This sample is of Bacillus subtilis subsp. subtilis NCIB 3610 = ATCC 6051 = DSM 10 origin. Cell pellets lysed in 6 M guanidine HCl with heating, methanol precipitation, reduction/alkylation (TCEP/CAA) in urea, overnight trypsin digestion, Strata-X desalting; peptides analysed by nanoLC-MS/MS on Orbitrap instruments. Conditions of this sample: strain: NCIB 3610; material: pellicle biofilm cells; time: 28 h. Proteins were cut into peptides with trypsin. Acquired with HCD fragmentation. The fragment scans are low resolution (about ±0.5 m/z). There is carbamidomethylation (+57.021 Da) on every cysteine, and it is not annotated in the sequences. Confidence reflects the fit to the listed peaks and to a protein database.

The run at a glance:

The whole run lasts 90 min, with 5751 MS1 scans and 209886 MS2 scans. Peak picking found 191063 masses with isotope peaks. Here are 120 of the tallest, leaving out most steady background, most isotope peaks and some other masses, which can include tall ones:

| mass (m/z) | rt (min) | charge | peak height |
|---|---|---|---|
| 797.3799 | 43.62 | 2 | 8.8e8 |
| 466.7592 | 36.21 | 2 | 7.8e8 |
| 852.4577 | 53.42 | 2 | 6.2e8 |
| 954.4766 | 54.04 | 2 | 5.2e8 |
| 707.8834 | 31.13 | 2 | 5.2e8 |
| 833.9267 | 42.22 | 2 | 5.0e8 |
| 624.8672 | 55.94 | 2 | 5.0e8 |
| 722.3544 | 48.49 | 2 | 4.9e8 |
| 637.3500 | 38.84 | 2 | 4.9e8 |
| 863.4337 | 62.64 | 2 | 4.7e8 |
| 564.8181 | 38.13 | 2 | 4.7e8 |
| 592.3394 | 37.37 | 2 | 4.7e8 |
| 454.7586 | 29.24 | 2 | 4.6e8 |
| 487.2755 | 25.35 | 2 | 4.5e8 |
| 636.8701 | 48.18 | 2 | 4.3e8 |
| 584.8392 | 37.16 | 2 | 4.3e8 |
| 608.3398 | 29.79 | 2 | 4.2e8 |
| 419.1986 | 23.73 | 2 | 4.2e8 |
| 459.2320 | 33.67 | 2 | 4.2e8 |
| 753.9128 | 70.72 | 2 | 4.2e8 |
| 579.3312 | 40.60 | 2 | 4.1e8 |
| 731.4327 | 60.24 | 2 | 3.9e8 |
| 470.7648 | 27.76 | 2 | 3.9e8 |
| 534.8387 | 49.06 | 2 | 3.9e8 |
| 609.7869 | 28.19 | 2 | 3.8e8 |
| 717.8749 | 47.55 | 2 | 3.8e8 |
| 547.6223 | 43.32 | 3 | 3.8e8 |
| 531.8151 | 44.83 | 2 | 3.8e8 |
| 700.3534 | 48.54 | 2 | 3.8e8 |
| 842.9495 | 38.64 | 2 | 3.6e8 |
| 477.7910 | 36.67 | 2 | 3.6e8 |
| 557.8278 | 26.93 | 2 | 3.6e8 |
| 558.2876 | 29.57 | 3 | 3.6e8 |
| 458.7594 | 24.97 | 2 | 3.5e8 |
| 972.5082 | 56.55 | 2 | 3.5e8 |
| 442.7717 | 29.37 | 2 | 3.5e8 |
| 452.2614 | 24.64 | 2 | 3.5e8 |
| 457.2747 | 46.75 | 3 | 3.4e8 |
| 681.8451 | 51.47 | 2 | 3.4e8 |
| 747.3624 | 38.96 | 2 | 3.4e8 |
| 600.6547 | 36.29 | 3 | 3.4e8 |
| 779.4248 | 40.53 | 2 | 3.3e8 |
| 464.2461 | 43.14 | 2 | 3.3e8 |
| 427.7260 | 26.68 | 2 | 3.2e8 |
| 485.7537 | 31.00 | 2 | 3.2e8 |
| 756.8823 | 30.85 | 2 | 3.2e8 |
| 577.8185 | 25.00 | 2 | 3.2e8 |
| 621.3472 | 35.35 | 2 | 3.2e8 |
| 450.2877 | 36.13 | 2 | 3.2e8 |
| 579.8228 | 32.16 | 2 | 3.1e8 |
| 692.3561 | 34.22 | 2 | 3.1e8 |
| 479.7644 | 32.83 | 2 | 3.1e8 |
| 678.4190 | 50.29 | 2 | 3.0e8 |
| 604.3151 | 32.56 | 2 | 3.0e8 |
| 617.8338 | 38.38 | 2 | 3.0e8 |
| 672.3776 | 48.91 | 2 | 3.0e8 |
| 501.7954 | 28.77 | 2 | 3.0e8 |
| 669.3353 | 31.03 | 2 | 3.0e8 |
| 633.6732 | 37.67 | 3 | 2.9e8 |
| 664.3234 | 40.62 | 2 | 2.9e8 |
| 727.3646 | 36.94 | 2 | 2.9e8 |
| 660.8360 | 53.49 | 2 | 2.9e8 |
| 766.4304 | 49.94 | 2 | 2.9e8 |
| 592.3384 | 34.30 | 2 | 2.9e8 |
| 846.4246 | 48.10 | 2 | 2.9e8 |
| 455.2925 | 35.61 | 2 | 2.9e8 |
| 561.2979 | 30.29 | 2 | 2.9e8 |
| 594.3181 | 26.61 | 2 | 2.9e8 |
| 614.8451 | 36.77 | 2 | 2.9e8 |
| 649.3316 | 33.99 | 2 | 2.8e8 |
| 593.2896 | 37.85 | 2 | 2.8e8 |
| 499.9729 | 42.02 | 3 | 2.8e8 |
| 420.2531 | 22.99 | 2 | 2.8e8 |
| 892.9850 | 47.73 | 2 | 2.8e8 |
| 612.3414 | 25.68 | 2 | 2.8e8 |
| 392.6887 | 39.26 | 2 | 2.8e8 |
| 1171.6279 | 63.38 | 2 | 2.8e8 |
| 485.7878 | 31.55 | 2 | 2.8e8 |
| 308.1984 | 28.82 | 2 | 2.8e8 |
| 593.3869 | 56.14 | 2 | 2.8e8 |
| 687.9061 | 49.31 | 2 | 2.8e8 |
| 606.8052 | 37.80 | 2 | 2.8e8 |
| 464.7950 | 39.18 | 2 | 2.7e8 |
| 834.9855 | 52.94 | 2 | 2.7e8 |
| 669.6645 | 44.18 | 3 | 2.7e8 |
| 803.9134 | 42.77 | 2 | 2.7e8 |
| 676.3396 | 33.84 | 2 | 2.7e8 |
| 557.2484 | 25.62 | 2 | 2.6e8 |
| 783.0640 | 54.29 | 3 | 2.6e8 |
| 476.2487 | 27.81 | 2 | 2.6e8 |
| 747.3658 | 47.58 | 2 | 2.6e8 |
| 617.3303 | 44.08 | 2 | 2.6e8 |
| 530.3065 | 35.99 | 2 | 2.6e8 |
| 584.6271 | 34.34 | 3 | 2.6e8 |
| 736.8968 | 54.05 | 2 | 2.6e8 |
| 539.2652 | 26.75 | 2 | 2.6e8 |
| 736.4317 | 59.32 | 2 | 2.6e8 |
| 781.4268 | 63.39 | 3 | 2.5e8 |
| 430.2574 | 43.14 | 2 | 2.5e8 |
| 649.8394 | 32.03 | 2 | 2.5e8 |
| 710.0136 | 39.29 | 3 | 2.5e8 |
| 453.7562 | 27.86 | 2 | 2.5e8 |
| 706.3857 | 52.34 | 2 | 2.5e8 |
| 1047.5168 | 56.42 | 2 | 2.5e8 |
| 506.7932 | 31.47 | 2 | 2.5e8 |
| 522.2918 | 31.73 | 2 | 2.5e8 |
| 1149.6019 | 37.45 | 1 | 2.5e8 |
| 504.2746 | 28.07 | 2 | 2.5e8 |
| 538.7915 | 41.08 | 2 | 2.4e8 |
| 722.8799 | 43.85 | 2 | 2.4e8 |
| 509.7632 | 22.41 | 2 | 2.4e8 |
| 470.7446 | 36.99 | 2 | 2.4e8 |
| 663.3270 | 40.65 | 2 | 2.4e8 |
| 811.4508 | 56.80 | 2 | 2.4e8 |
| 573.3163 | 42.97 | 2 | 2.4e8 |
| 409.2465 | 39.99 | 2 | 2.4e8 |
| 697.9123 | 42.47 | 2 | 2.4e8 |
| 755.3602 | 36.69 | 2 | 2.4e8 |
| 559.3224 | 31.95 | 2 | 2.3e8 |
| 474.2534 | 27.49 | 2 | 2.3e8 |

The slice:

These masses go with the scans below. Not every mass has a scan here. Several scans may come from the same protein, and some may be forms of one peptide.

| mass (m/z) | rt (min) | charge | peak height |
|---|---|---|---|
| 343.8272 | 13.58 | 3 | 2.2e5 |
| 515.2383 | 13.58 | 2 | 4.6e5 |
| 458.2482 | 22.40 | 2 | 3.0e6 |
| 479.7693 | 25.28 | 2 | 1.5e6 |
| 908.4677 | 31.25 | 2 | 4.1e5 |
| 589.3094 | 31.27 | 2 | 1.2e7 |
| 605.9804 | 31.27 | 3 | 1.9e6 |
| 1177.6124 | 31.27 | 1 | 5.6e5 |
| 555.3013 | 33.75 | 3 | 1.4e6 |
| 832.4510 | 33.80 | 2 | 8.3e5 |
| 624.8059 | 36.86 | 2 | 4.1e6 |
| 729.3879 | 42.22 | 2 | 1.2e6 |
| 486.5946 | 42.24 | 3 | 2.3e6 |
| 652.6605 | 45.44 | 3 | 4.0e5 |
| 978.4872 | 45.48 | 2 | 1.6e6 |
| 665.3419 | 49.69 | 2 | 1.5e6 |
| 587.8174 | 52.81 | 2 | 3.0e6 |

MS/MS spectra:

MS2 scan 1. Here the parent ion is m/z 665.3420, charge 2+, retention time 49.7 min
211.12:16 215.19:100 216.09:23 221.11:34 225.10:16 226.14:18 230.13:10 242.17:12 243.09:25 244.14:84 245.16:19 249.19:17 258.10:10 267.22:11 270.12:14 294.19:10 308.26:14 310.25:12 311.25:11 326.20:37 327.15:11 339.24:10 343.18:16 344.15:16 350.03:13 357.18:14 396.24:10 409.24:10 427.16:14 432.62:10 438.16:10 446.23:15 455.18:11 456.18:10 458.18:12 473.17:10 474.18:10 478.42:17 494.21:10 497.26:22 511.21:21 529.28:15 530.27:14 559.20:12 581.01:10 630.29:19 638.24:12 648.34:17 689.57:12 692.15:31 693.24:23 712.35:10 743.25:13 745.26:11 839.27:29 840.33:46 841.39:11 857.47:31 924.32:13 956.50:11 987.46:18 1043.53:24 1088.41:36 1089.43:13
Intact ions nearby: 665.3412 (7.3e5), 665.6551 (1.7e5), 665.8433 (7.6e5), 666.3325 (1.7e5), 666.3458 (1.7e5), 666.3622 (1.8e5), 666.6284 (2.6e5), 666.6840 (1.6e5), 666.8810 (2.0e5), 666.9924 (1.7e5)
ID: EITFFYADVPK
Match confidence: 0.99
Peak labels:
a2+ 215.19
y2+ 244.14
b3-H2O+ or y3-NH3+ 326.20
y6+ 692.15
y7+ 839.27
b2+ 243.09
y5-H2O+ 511.21
y2-H2O+ 226.14
b8+ 987.46
y3+ 343.18
b2-H2O+ 225.10
b3+ 344.15
y5+ 529.28
b5+ 638.24
y4+ 458.18
b4-H2O+ 473.17

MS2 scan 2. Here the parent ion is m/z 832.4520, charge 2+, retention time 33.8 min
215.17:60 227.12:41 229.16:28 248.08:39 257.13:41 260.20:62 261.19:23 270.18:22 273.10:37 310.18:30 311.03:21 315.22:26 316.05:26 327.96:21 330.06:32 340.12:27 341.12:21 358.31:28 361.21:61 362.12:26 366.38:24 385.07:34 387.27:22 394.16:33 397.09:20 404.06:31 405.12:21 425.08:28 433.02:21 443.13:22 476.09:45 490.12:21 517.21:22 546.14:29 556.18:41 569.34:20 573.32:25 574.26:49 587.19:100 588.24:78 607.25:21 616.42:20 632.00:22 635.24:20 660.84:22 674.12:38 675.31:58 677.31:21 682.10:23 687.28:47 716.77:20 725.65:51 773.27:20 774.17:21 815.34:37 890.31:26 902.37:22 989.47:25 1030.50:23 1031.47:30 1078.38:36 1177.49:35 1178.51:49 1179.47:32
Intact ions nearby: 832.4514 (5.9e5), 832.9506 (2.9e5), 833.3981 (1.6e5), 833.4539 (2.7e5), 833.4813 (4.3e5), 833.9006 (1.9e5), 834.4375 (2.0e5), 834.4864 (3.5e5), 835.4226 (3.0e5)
ID: TLSGKFEQVSPETLK
Match confidence: 0.99
Peak labels:
y5+ 587.19
y2+ 260.20
y3+ 361.21
b2+ 215.17
y13++ 725.65
y6+ 674.12
y10+ 1177.49
y9+ 1030.50
y12++ 682.10
y7++ 387.27
y4+ 490.12
y5-H2O+ 569.34
y7+ 773.27
b6-H2O+ 616.42

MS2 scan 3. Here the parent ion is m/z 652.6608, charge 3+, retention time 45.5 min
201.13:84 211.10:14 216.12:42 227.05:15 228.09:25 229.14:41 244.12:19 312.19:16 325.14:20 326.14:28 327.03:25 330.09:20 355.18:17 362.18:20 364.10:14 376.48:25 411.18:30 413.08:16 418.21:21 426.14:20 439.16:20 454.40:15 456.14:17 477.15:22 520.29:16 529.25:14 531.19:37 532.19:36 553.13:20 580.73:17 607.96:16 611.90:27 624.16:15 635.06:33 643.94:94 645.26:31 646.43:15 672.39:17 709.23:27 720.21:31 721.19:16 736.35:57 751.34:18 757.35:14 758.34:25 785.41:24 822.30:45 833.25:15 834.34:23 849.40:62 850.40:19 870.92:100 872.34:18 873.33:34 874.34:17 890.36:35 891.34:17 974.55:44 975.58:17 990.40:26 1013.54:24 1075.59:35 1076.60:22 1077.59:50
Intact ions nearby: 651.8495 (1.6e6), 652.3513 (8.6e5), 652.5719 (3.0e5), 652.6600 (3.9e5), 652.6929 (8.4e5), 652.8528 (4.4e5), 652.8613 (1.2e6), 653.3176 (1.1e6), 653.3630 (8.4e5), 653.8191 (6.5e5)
ID: ISYIGTEQEILTDQMSK
Match confidence: 0.90
Peak labels:
b2+ 201.13
y7+ 822.30
b6+ 635.06
y6+ 709.23
b4+ 477.15
y6++ 355.18
b11++ 624.16
b3+ 364.10

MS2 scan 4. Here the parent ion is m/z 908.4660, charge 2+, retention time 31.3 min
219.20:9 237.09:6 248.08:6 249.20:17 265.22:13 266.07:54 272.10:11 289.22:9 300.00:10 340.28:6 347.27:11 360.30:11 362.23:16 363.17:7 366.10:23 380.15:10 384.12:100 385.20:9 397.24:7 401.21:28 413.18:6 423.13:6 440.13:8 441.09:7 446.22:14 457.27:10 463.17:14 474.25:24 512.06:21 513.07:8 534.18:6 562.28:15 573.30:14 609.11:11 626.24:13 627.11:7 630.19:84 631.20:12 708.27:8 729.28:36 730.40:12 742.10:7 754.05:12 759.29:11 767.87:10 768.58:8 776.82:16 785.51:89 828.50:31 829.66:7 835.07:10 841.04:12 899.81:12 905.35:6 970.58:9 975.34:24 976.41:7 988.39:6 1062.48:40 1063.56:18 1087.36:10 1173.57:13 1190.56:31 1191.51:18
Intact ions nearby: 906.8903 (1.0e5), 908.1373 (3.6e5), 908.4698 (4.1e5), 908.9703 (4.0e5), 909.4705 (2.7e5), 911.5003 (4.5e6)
ID: FVHQNQSFVVGVNANR
Match confidence: 0.99
Peak labels:
b3+ 384.12
y14++ 785.51
y6+ 630.19
y10+ 1062.48
y7+ 729.28
y11+ 1190.56
y8+ 828.50
y4+ 474.25
y9+ 975.34
b3-H2O+ 366.10
b4+ 512.06
y10+ isotope 1063.56
y11+ isotope 1191.51
y5+ 573.30
y11-NH3+ 1173.57
b5+ 626.24
y6+ isotope 631.20
b6+ 754.05
y7+ isotope 730.40
b5-NH3+ 609.11
y2-NH3+ 272.10
y3+ 360.30
b9+ 1087.36
y15++ 835.07
b3+ isotope 385.20
y2+ 289.22
a2+ 219.20
b4+ isotope 513.07
y8+ isotope 829.66
y9+ isotope 976.41
b8+ 988.39

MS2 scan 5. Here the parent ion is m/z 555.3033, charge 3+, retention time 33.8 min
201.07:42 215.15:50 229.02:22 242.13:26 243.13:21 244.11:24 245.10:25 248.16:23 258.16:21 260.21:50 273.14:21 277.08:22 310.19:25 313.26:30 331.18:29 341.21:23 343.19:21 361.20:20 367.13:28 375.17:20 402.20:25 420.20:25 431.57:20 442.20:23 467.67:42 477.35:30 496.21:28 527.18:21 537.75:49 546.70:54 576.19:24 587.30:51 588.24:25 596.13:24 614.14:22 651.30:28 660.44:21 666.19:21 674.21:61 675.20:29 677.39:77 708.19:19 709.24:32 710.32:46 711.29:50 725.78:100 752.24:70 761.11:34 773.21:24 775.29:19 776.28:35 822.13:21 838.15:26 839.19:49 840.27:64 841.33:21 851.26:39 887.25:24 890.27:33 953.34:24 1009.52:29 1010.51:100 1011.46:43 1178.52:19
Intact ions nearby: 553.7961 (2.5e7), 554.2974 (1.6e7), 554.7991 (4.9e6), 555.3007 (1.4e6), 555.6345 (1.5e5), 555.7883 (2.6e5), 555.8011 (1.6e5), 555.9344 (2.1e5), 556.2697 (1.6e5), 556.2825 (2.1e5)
Same neutral mass as scan 2, in a different charge state and at about the same time. The peaks in common include that scan's b2+, y2+, y3+, y5+, y6+ and y13++.
ID: TLSGKFEQVSPETLK
Match confidence: 0.99
Peak labels:
y13++ 725.78
y6+ 674.21
y5+ 587.30
b2+ 215.15
y2+ 260.21
y6+ isotope 675.20
b9++ 496.21
y2-H2O+ 242.13
y5+ isotope 588.24
b5++ 244.11
b4-H2O+ 341.21
y3-H2O+ 343.19
y3+ 361.20

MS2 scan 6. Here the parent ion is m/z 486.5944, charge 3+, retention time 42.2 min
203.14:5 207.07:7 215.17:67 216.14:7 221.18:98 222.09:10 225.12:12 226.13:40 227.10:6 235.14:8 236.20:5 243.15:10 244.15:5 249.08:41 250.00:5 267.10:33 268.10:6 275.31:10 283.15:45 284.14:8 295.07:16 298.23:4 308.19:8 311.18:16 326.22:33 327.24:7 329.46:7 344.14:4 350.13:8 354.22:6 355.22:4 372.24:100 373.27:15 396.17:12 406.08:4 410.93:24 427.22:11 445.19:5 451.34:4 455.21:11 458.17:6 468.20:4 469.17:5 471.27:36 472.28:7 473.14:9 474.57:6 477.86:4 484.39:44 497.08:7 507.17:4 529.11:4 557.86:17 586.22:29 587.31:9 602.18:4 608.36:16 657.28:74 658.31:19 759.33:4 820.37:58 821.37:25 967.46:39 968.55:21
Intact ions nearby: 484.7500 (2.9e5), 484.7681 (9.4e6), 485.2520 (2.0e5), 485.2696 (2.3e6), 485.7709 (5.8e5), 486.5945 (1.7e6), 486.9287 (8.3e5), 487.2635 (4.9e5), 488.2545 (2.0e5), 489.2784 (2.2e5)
Relative to scan 1, the neutral mass is about 128.09 Da heavier. Shared peaks include scan 1's b2+ and b3+. Moved by the same mass: scan 1's y2+ to 372.24 (y3+ here), y3+ to 471.27 (y4+ here), y4+ to 586.22 (y5+ here), y5+ to 657.28 (y6+ here), y6+ to 820.37 (y7+ here).
ID: EITFFYADVPKK
Match confidence: 0.99
Peak labels:
y3+ 372.24
y6+ 657.28
a2+ 215.17
y7+ 820.37
y8++ 484.39
y8+ 967.46
y4+ 471.27
y5+ 586.22
y7+ isotope 821.37
y7++ 410.93
y8+ isotope 968.55
y6+ isotope 658.31
y9++ 557.86
y10++ 608.36
y3+ isotope 373.27
b2-H2O+ 225.12
b2+ 243.15
y2+ 275.31
y5+ isotope 587.31
b4-H2O+ 473.14
y4+ isotope 472.28
y3-H2O+ 354.22
b3+ 344.14

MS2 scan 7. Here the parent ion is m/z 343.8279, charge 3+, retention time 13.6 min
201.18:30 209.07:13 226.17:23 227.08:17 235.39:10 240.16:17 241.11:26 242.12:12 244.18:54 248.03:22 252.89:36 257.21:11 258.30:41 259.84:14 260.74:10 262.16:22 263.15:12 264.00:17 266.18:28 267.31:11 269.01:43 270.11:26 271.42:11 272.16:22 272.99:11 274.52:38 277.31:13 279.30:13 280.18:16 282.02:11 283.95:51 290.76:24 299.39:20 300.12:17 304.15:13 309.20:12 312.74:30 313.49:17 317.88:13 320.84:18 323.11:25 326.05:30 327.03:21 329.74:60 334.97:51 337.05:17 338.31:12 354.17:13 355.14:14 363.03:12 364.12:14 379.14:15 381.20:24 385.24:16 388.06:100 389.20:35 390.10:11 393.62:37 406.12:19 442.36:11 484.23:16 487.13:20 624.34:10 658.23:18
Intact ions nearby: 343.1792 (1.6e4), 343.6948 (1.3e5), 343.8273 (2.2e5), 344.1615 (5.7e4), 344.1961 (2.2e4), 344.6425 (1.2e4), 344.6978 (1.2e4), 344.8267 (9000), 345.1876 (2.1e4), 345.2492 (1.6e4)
ID: HMHHDQPK
Match confidence: 0.99
Peak labels:
b5++ 329.74
y2+ 244.18
b2+ 269.01
b6++ 393.62
y5++ 312.74
a2+ 241.11
y6++ 381.20
b4++ 272.16
y4+ 487.13
b3+ 406.12
b5+ 658.23
b7++ 442.36
y5+ 624.34

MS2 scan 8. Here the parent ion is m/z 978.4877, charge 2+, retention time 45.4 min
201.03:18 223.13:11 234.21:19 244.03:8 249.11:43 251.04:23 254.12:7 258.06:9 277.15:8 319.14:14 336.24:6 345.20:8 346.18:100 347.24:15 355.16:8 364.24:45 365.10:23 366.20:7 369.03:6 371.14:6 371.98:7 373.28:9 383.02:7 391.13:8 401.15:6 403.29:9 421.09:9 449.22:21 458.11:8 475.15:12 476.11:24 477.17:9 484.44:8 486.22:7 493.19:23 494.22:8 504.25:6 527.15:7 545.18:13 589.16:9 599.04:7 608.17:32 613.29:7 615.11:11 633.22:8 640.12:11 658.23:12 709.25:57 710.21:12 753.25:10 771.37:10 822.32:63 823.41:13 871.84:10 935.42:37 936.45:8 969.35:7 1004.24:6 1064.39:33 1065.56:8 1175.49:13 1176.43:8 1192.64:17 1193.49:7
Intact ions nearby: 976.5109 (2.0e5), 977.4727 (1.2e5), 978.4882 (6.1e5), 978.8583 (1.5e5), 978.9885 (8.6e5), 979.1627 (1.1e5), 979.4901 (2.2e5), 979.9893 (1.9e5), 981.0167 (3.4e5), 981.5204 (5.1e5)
The same neutral mass as scan 3, in a different charge state and at about the same time. Shared peaks include that scan's b2+, b3+, b4+, y6+ and y7+.
ID: ISYIGTEQEILTDQMSK
Match confidence: 0.99
Peak labels:
b3-H2O+ 346.18
y7+ 822.32
y6+ 709.25
b3+ 364.24
y8+ 935.42
y9+ 1064.39
y5+ 608.17
y4-NH3+ 476.11
y4+ 493.19
y3+ 365.10
a4+ 449.22
y2+ 234.21
b2+ 201.03
y10+ 1192.64
y10-NH3+ 1175.49
y7+ isotope 823.41
y6+ isotope 710.21
y4-H2O+ 475.15
b4+ 477.17
y8+ isotope 936.45
y4+ isotope 494.22
y9+ isotope 1065.56
y10-NH3+ isotope 1176.43
y10+ isotope 1193.49
prec-H2O++ 969.35
y3+ isotope 366.20
a3+ 336.24

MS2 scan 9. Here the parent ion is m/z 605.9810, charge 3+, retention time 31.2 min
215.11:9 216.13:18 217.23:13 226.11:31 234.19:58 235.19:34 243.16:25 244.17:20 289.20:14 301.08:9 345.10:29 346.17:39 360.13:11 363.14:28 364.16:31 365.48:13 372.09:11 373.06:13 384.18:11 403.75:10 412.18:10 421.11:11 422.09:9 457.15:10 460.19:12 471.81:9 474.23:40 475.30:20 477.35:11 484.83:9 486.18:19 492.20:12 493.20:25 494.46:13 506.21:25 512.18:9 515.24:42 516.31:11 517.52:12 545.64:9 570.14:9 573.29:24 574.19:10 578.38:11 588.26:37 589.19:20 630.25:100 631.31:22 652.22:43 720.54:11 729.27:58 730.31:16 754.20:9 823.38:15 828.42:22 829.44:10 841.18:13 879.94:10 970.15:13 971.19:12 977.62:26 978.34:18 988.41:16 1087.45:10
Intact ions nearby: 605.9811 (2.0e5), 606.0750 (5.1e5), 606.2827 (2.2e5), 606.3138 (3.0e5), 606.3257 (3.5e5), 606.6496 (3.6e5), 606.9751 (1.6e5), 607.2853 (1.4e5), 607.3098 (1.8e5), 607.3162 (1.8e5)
Same neutral mass as scan 4, at another charge and at about the same time. Shared peaks include scan 4's b9+, y2+, y3+, y4+, y5+, y6+, y7+ and y8+.
ID: FVHQNQSFVVGVNANR
Match confidence: 0.99
Peak labels:
y6+ 630.25
y7+ 729.27
y4+ 474.23
y5+ 573.29
y6+ isotope 631.31
y8+ 828.42
b8+ 988.41
y7+ isotope 730.31
b7-H2O+ 823.38
y2+ 289.20
b7++ 421.11
y3+ 360.13
b3+ 384.18
y5+ isotope 574.19
y4-NH3+ 457.15
y8+ isotope 829.44
b9+ 1087.45
b4+ 512.18

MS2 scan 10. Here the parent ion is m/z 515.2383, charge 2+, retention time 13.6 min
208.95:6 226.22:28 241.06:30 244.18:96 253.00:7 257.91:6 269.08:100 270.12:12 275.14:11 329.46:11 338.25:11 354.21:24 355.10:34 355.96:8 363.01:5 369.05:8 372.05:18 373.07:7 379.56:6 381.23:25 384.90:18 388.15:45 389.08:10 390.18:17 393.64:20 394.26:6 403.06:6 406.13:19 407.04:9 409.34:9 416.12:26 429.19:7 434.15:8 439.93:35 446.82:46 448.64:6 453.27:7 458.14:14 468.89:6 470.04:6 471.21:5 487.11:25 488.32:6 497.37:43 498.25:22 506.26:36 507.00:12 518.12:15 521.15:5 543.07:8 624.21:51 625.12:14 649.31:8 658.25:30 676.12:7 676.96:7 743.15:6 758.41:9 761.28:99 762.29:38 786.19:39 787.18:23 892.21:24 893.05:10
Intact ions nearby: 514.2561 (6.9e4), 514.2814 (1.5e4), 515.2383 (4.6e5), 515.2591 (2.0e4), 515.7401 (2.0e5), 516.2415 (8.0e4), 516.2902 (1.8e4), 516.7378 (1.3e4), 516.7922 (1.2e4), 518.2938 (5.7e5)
Same neutral mass as scan 7, in a different charge state and at about the same time. Shared peaks include scan 7's b2+, b3+, b5+, y2+, y4+, y5+ and y6++.
ID: HMHHDQPK
Match confidence: 0.99
Peak labels:
b2+ 269.08
y6+ 761.28
y2+ 244.18
y5+ 624.21
y7++ 446.82
b3-H2O+ 388.15
b6+ 786.19
y6+ isotope 762.29
prec-H2O++ 506.26
b5+ 658.25
a2+ 241.06
y6++ 381.23
y4+ 487.11
y7+ 892.21
y3-H2O+ 354.21
b6+ isotope 787.18
b3+ 406.13
y3+ 372.05
y5+ isotope 625.12
y7+ isotope 893.05
b3-H2O+ isotope 389.08
b4+ 543.07
y3+ isotope 373.07
y4-NH3+ 470.04
y6-H2O+ 743.15

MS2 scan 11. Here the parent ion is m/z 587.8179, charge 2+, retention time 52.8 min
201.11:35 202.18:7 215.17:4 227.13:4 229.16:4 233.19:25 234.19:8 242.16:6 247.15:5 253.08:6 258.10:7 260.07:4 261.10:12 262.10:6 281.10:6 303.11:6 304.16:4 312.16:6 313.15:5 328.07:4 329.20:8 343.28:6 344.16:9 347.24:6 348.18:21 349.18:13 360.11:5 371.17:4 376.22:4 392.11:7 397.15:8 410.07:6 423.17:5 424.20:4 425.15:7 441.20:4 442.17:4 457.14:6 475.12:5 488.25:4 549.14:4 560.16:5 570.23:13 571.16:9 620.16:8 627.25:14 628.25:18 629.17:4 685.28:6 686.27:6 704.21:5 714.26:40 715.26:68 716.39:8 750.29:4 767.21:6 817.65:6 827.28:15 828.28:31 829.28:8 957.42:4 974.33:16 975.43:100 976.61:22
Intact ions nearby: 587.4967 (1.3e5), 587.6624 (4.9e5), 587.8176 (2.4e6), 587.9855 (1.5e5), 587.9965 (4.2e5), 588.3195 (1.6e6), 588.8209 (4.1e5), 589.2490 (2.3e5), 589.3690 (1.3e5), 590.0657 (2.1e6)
ID: TVFLSGFTFR
Match confidence: 0.99
Peak labels:
y6+ 714.26
b2+ 201.11
b3+ 348.18
y8+ 974.33
y7+ 827.28
y5+ 627.25
y4+ 570.23
y3+ 423.17
y8-NH3+ 957.42

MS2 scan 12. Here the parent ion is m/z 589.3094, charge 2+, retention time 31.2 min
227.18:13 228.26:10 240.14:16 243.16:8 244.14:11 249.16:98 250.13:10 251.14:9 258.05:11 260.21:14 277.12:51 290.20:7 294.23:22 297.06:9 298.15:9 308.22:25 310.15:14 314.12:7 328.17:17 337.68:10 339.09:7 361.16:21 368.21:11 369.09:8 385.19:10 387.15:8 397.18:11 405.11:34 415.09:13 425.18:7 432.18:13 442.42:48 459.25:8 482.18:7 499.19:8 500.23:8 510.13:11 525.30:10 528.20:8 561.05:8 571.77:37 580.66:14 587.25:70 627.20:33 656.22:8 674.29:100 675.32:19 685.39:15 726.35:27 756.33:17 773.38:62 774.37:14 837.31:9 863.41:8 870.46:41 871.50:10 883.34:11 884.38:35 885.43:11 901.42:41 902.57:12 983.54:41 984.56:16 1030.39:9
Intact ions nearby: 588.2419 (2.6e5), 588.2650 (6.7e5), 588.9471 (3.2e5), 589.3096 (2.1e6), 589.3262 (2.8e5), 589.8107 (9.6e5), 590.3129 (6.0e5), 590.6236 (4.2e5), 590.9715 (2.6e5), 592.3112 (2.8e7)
Compared with scan 5, this peptide measures about 486.28 Da lighter. Recurring here: scan 5's y2+, y3+, y5+ and y6+.
ID: FEQVSPETLK
Match confidence: 0.99
Peak labels:
y6+ 674.29
a2+ 249.16
y5+ 587.25
y7+ 773.38
b2+ 277.12
y8+ 901.42
y8-NH3+ 884.38
b3+ 405.11
y5++ 294.23
y3+ 361.16
y6+ isotope 675.32
y7-NH3+ 756.33
y7+ isotope 774.37
y2+ 260.21
y8+ isotope 902.57
y8-NH3+ isotope 885.43
y6++ 337.68
y9+ 1030.39
y6-H2O+ 656.22

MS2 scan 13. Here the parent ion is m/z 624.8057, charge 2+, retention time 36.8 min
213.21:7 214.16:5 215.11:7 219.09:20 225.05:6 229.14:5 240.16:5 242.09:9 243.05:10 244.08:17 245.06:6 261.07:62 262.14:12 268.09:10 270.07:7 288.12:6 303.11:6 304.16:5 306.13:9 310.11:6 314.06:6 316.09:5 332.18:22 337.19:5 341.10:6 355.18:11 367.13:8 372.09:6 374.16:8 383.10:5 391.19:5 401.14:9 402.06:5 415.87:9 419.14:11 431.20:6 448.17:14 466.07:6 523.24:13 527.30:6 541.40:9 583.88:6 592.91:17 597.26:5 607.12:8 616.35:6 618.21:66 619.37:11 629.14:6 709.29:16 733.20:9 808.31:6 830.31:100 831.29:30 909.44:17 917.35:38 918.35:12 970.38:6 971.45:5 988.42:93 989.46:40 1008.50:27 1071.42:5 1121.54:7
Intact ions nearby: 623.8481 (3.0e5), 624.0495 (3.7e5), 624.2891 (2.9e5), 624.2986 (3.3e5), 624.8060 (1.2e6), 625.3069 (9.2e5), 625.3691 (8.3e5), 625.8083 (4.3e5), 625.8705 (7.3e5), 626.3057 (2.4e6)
ID: LM[+15.9949]ASPDGLWSR
Match confidence: 0.99
Peak labels:
y7+ 830.31
y9+ 988.42
y5+ 618.21
b2+ 261.07
y9+ isotope 989.46
y8+ 917.35
y7+ isotope 831.29
b3+ 332.18
y2-H2O+ or b2-NH3+ 244.08
y3+ 448.17
y8+ isotope 918.35
y2+ 262.14
y5+ isotope 619.37
b4+ 419.14
b2-H2O+ 243.05
b4-H2O+ 401.14
y6+ 733.20
y7++ 415.87
y6++ 367.13
y3-NH3+ 431.20
b3-H2O+ 314.06
a4+ 391.19

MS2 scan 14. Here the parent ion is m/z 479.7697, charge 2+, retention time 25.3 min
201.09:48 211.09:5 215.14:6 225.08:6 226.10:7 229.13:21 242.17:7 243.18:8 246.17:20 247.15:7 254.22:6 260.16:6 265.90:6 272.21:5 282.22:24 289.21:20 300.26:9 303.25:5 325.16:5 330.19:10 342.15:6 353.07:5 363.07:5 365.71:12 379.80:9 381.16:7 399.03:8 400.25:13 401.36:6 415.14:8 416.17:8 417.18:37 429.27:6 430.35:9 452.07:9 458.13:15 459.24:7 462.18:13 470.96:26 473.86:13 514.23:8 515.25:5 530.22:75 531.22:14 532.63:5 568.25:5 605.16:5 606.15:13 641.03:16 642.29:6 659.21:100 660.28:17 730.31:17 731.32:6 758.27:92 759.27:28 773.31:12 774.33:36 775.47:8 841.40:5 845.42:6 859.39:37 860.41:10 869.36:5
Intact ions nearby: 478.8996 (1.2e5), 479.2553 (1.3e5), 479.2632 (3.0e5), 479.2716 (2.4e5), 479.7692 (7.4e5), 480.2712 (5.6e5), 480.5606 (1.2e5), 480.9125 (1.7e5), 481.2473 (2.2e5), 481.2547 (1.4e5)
ID: VTVELQGGR
Match confidence: 0.99
Peak labels:
y6+ 659.21
y7+ 758.27
y5+ 530.22
b2+ 201.09
y4+ 417.18
y8+ 859.39
y7+ isotope 759.27
prec-H2O++ 470.96
b3-H2O+ 282.22
y3+ 289.21
y6+ isotope 660.28
y5+ isotope 531.22
y6++ 330.19
y8+ isotope 860.41
y8++ 430.35
y7++ 379.80
b3+ 300.26
a5+ 514.23
y2-NH3+ 215.14
b4+ 429.27
y8-H2O+ 841.40

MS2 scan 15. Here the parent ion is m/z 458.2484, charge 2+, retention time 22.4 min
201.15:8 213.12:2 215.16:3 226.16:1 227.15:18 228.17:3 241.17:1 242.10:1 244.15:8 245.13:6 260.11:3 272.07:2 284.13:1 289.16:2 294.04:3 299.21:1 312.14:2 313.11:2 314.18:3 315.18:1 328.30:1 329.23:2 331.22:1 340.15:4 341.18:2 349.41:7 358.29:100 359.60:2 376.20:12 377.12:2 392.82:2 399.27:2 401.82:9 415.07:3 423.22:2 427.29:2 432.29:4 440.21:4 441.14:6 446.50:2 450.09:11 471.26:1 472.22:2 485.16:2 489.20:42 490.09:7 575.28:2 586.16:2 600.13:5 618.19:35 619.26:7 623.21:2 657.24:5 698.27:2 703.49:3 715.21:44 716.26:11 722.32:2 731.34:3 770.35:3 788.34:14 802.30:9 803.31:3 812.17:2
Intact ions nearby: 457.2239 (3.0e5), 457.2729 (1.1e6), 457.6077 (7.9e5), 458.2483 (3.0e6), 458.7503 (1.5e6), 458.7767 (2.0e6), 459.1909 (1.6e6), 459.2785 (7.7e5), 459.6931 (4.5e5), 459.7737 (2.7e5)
ID: ISPELSNR
Match confidence: 0.99
Peak labels:
y6++ 358.29
y6+ 715.21
y4+ 489.20
y5+ 618.19
y3+ 376.20
prec-NH3++ 450.09
y6+ isotope 716.26
y7++ 401.82
y7+ 802.30
b2+ 201.15
y5+ isotope 619.26
y4+ isotope 490.09
y7+ isotope 803.31
y2+ 289.16
y6-NH3+ 698.27
y2-NH3+ 272.07
y4-NH3+ 472.22
y3+ isotope 377.12

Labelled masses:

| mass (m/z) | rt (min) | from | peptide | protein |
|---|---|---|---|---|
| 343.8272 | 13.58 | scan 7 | HMHHDQPK | skfC |
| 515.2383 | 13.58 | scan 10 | HMHHDQPK | skfC |
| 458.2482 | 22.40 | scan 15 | ISPELSNR | skfC |
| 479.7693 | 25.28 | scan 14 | VTVELQGGR | skfC |
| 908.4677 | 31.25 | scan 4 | FVHQNQSFVVGVNANR | skfC |
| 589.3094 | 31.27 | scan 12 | FEQVSPETLK | skfC |
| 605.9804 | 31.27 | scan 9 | FVHQNQSFVVGVNANR | skfC |
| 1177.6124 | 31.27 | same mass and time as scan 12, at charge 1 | FEQVSPETLK | skfC |
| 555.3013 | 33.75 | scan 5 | TLSGKFEQVSPETLK | skfC |
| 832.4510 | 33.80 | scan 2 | TLSGKFEQVSPETLK | skfC |
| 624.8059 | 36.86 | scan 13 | LM[+15.9949]ASPDGLWSR | skfC |
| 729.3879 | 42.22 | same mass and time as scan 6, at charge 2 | EITFFYADVPKK | skfC |
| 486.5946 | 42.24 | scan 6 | EITFFYADVPKK | skfC |
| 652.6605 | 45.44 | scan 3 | ISYIGTEQEILTDQMSK | skfC |
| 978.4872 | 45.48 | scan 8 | ISYIGTEQEILTDQMSK | skfC |
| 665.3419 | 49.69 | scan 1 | EITFFYADVPK | skfC |
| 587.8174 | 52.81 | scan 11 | TVFLSGFTFR | skfC |

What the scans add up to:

- Scans 1, 2, 3, 4, 5, 6, 7, 8, 9, 10, 11, 12, 13, 14 and 15: 11 peptides of Sporulation-killing factor biosynthesis protein SkfC (skfC, O31425). These scans cover residues 99-141, 144-154, 186-211, 363-380 and 485-492 of its 496 residues.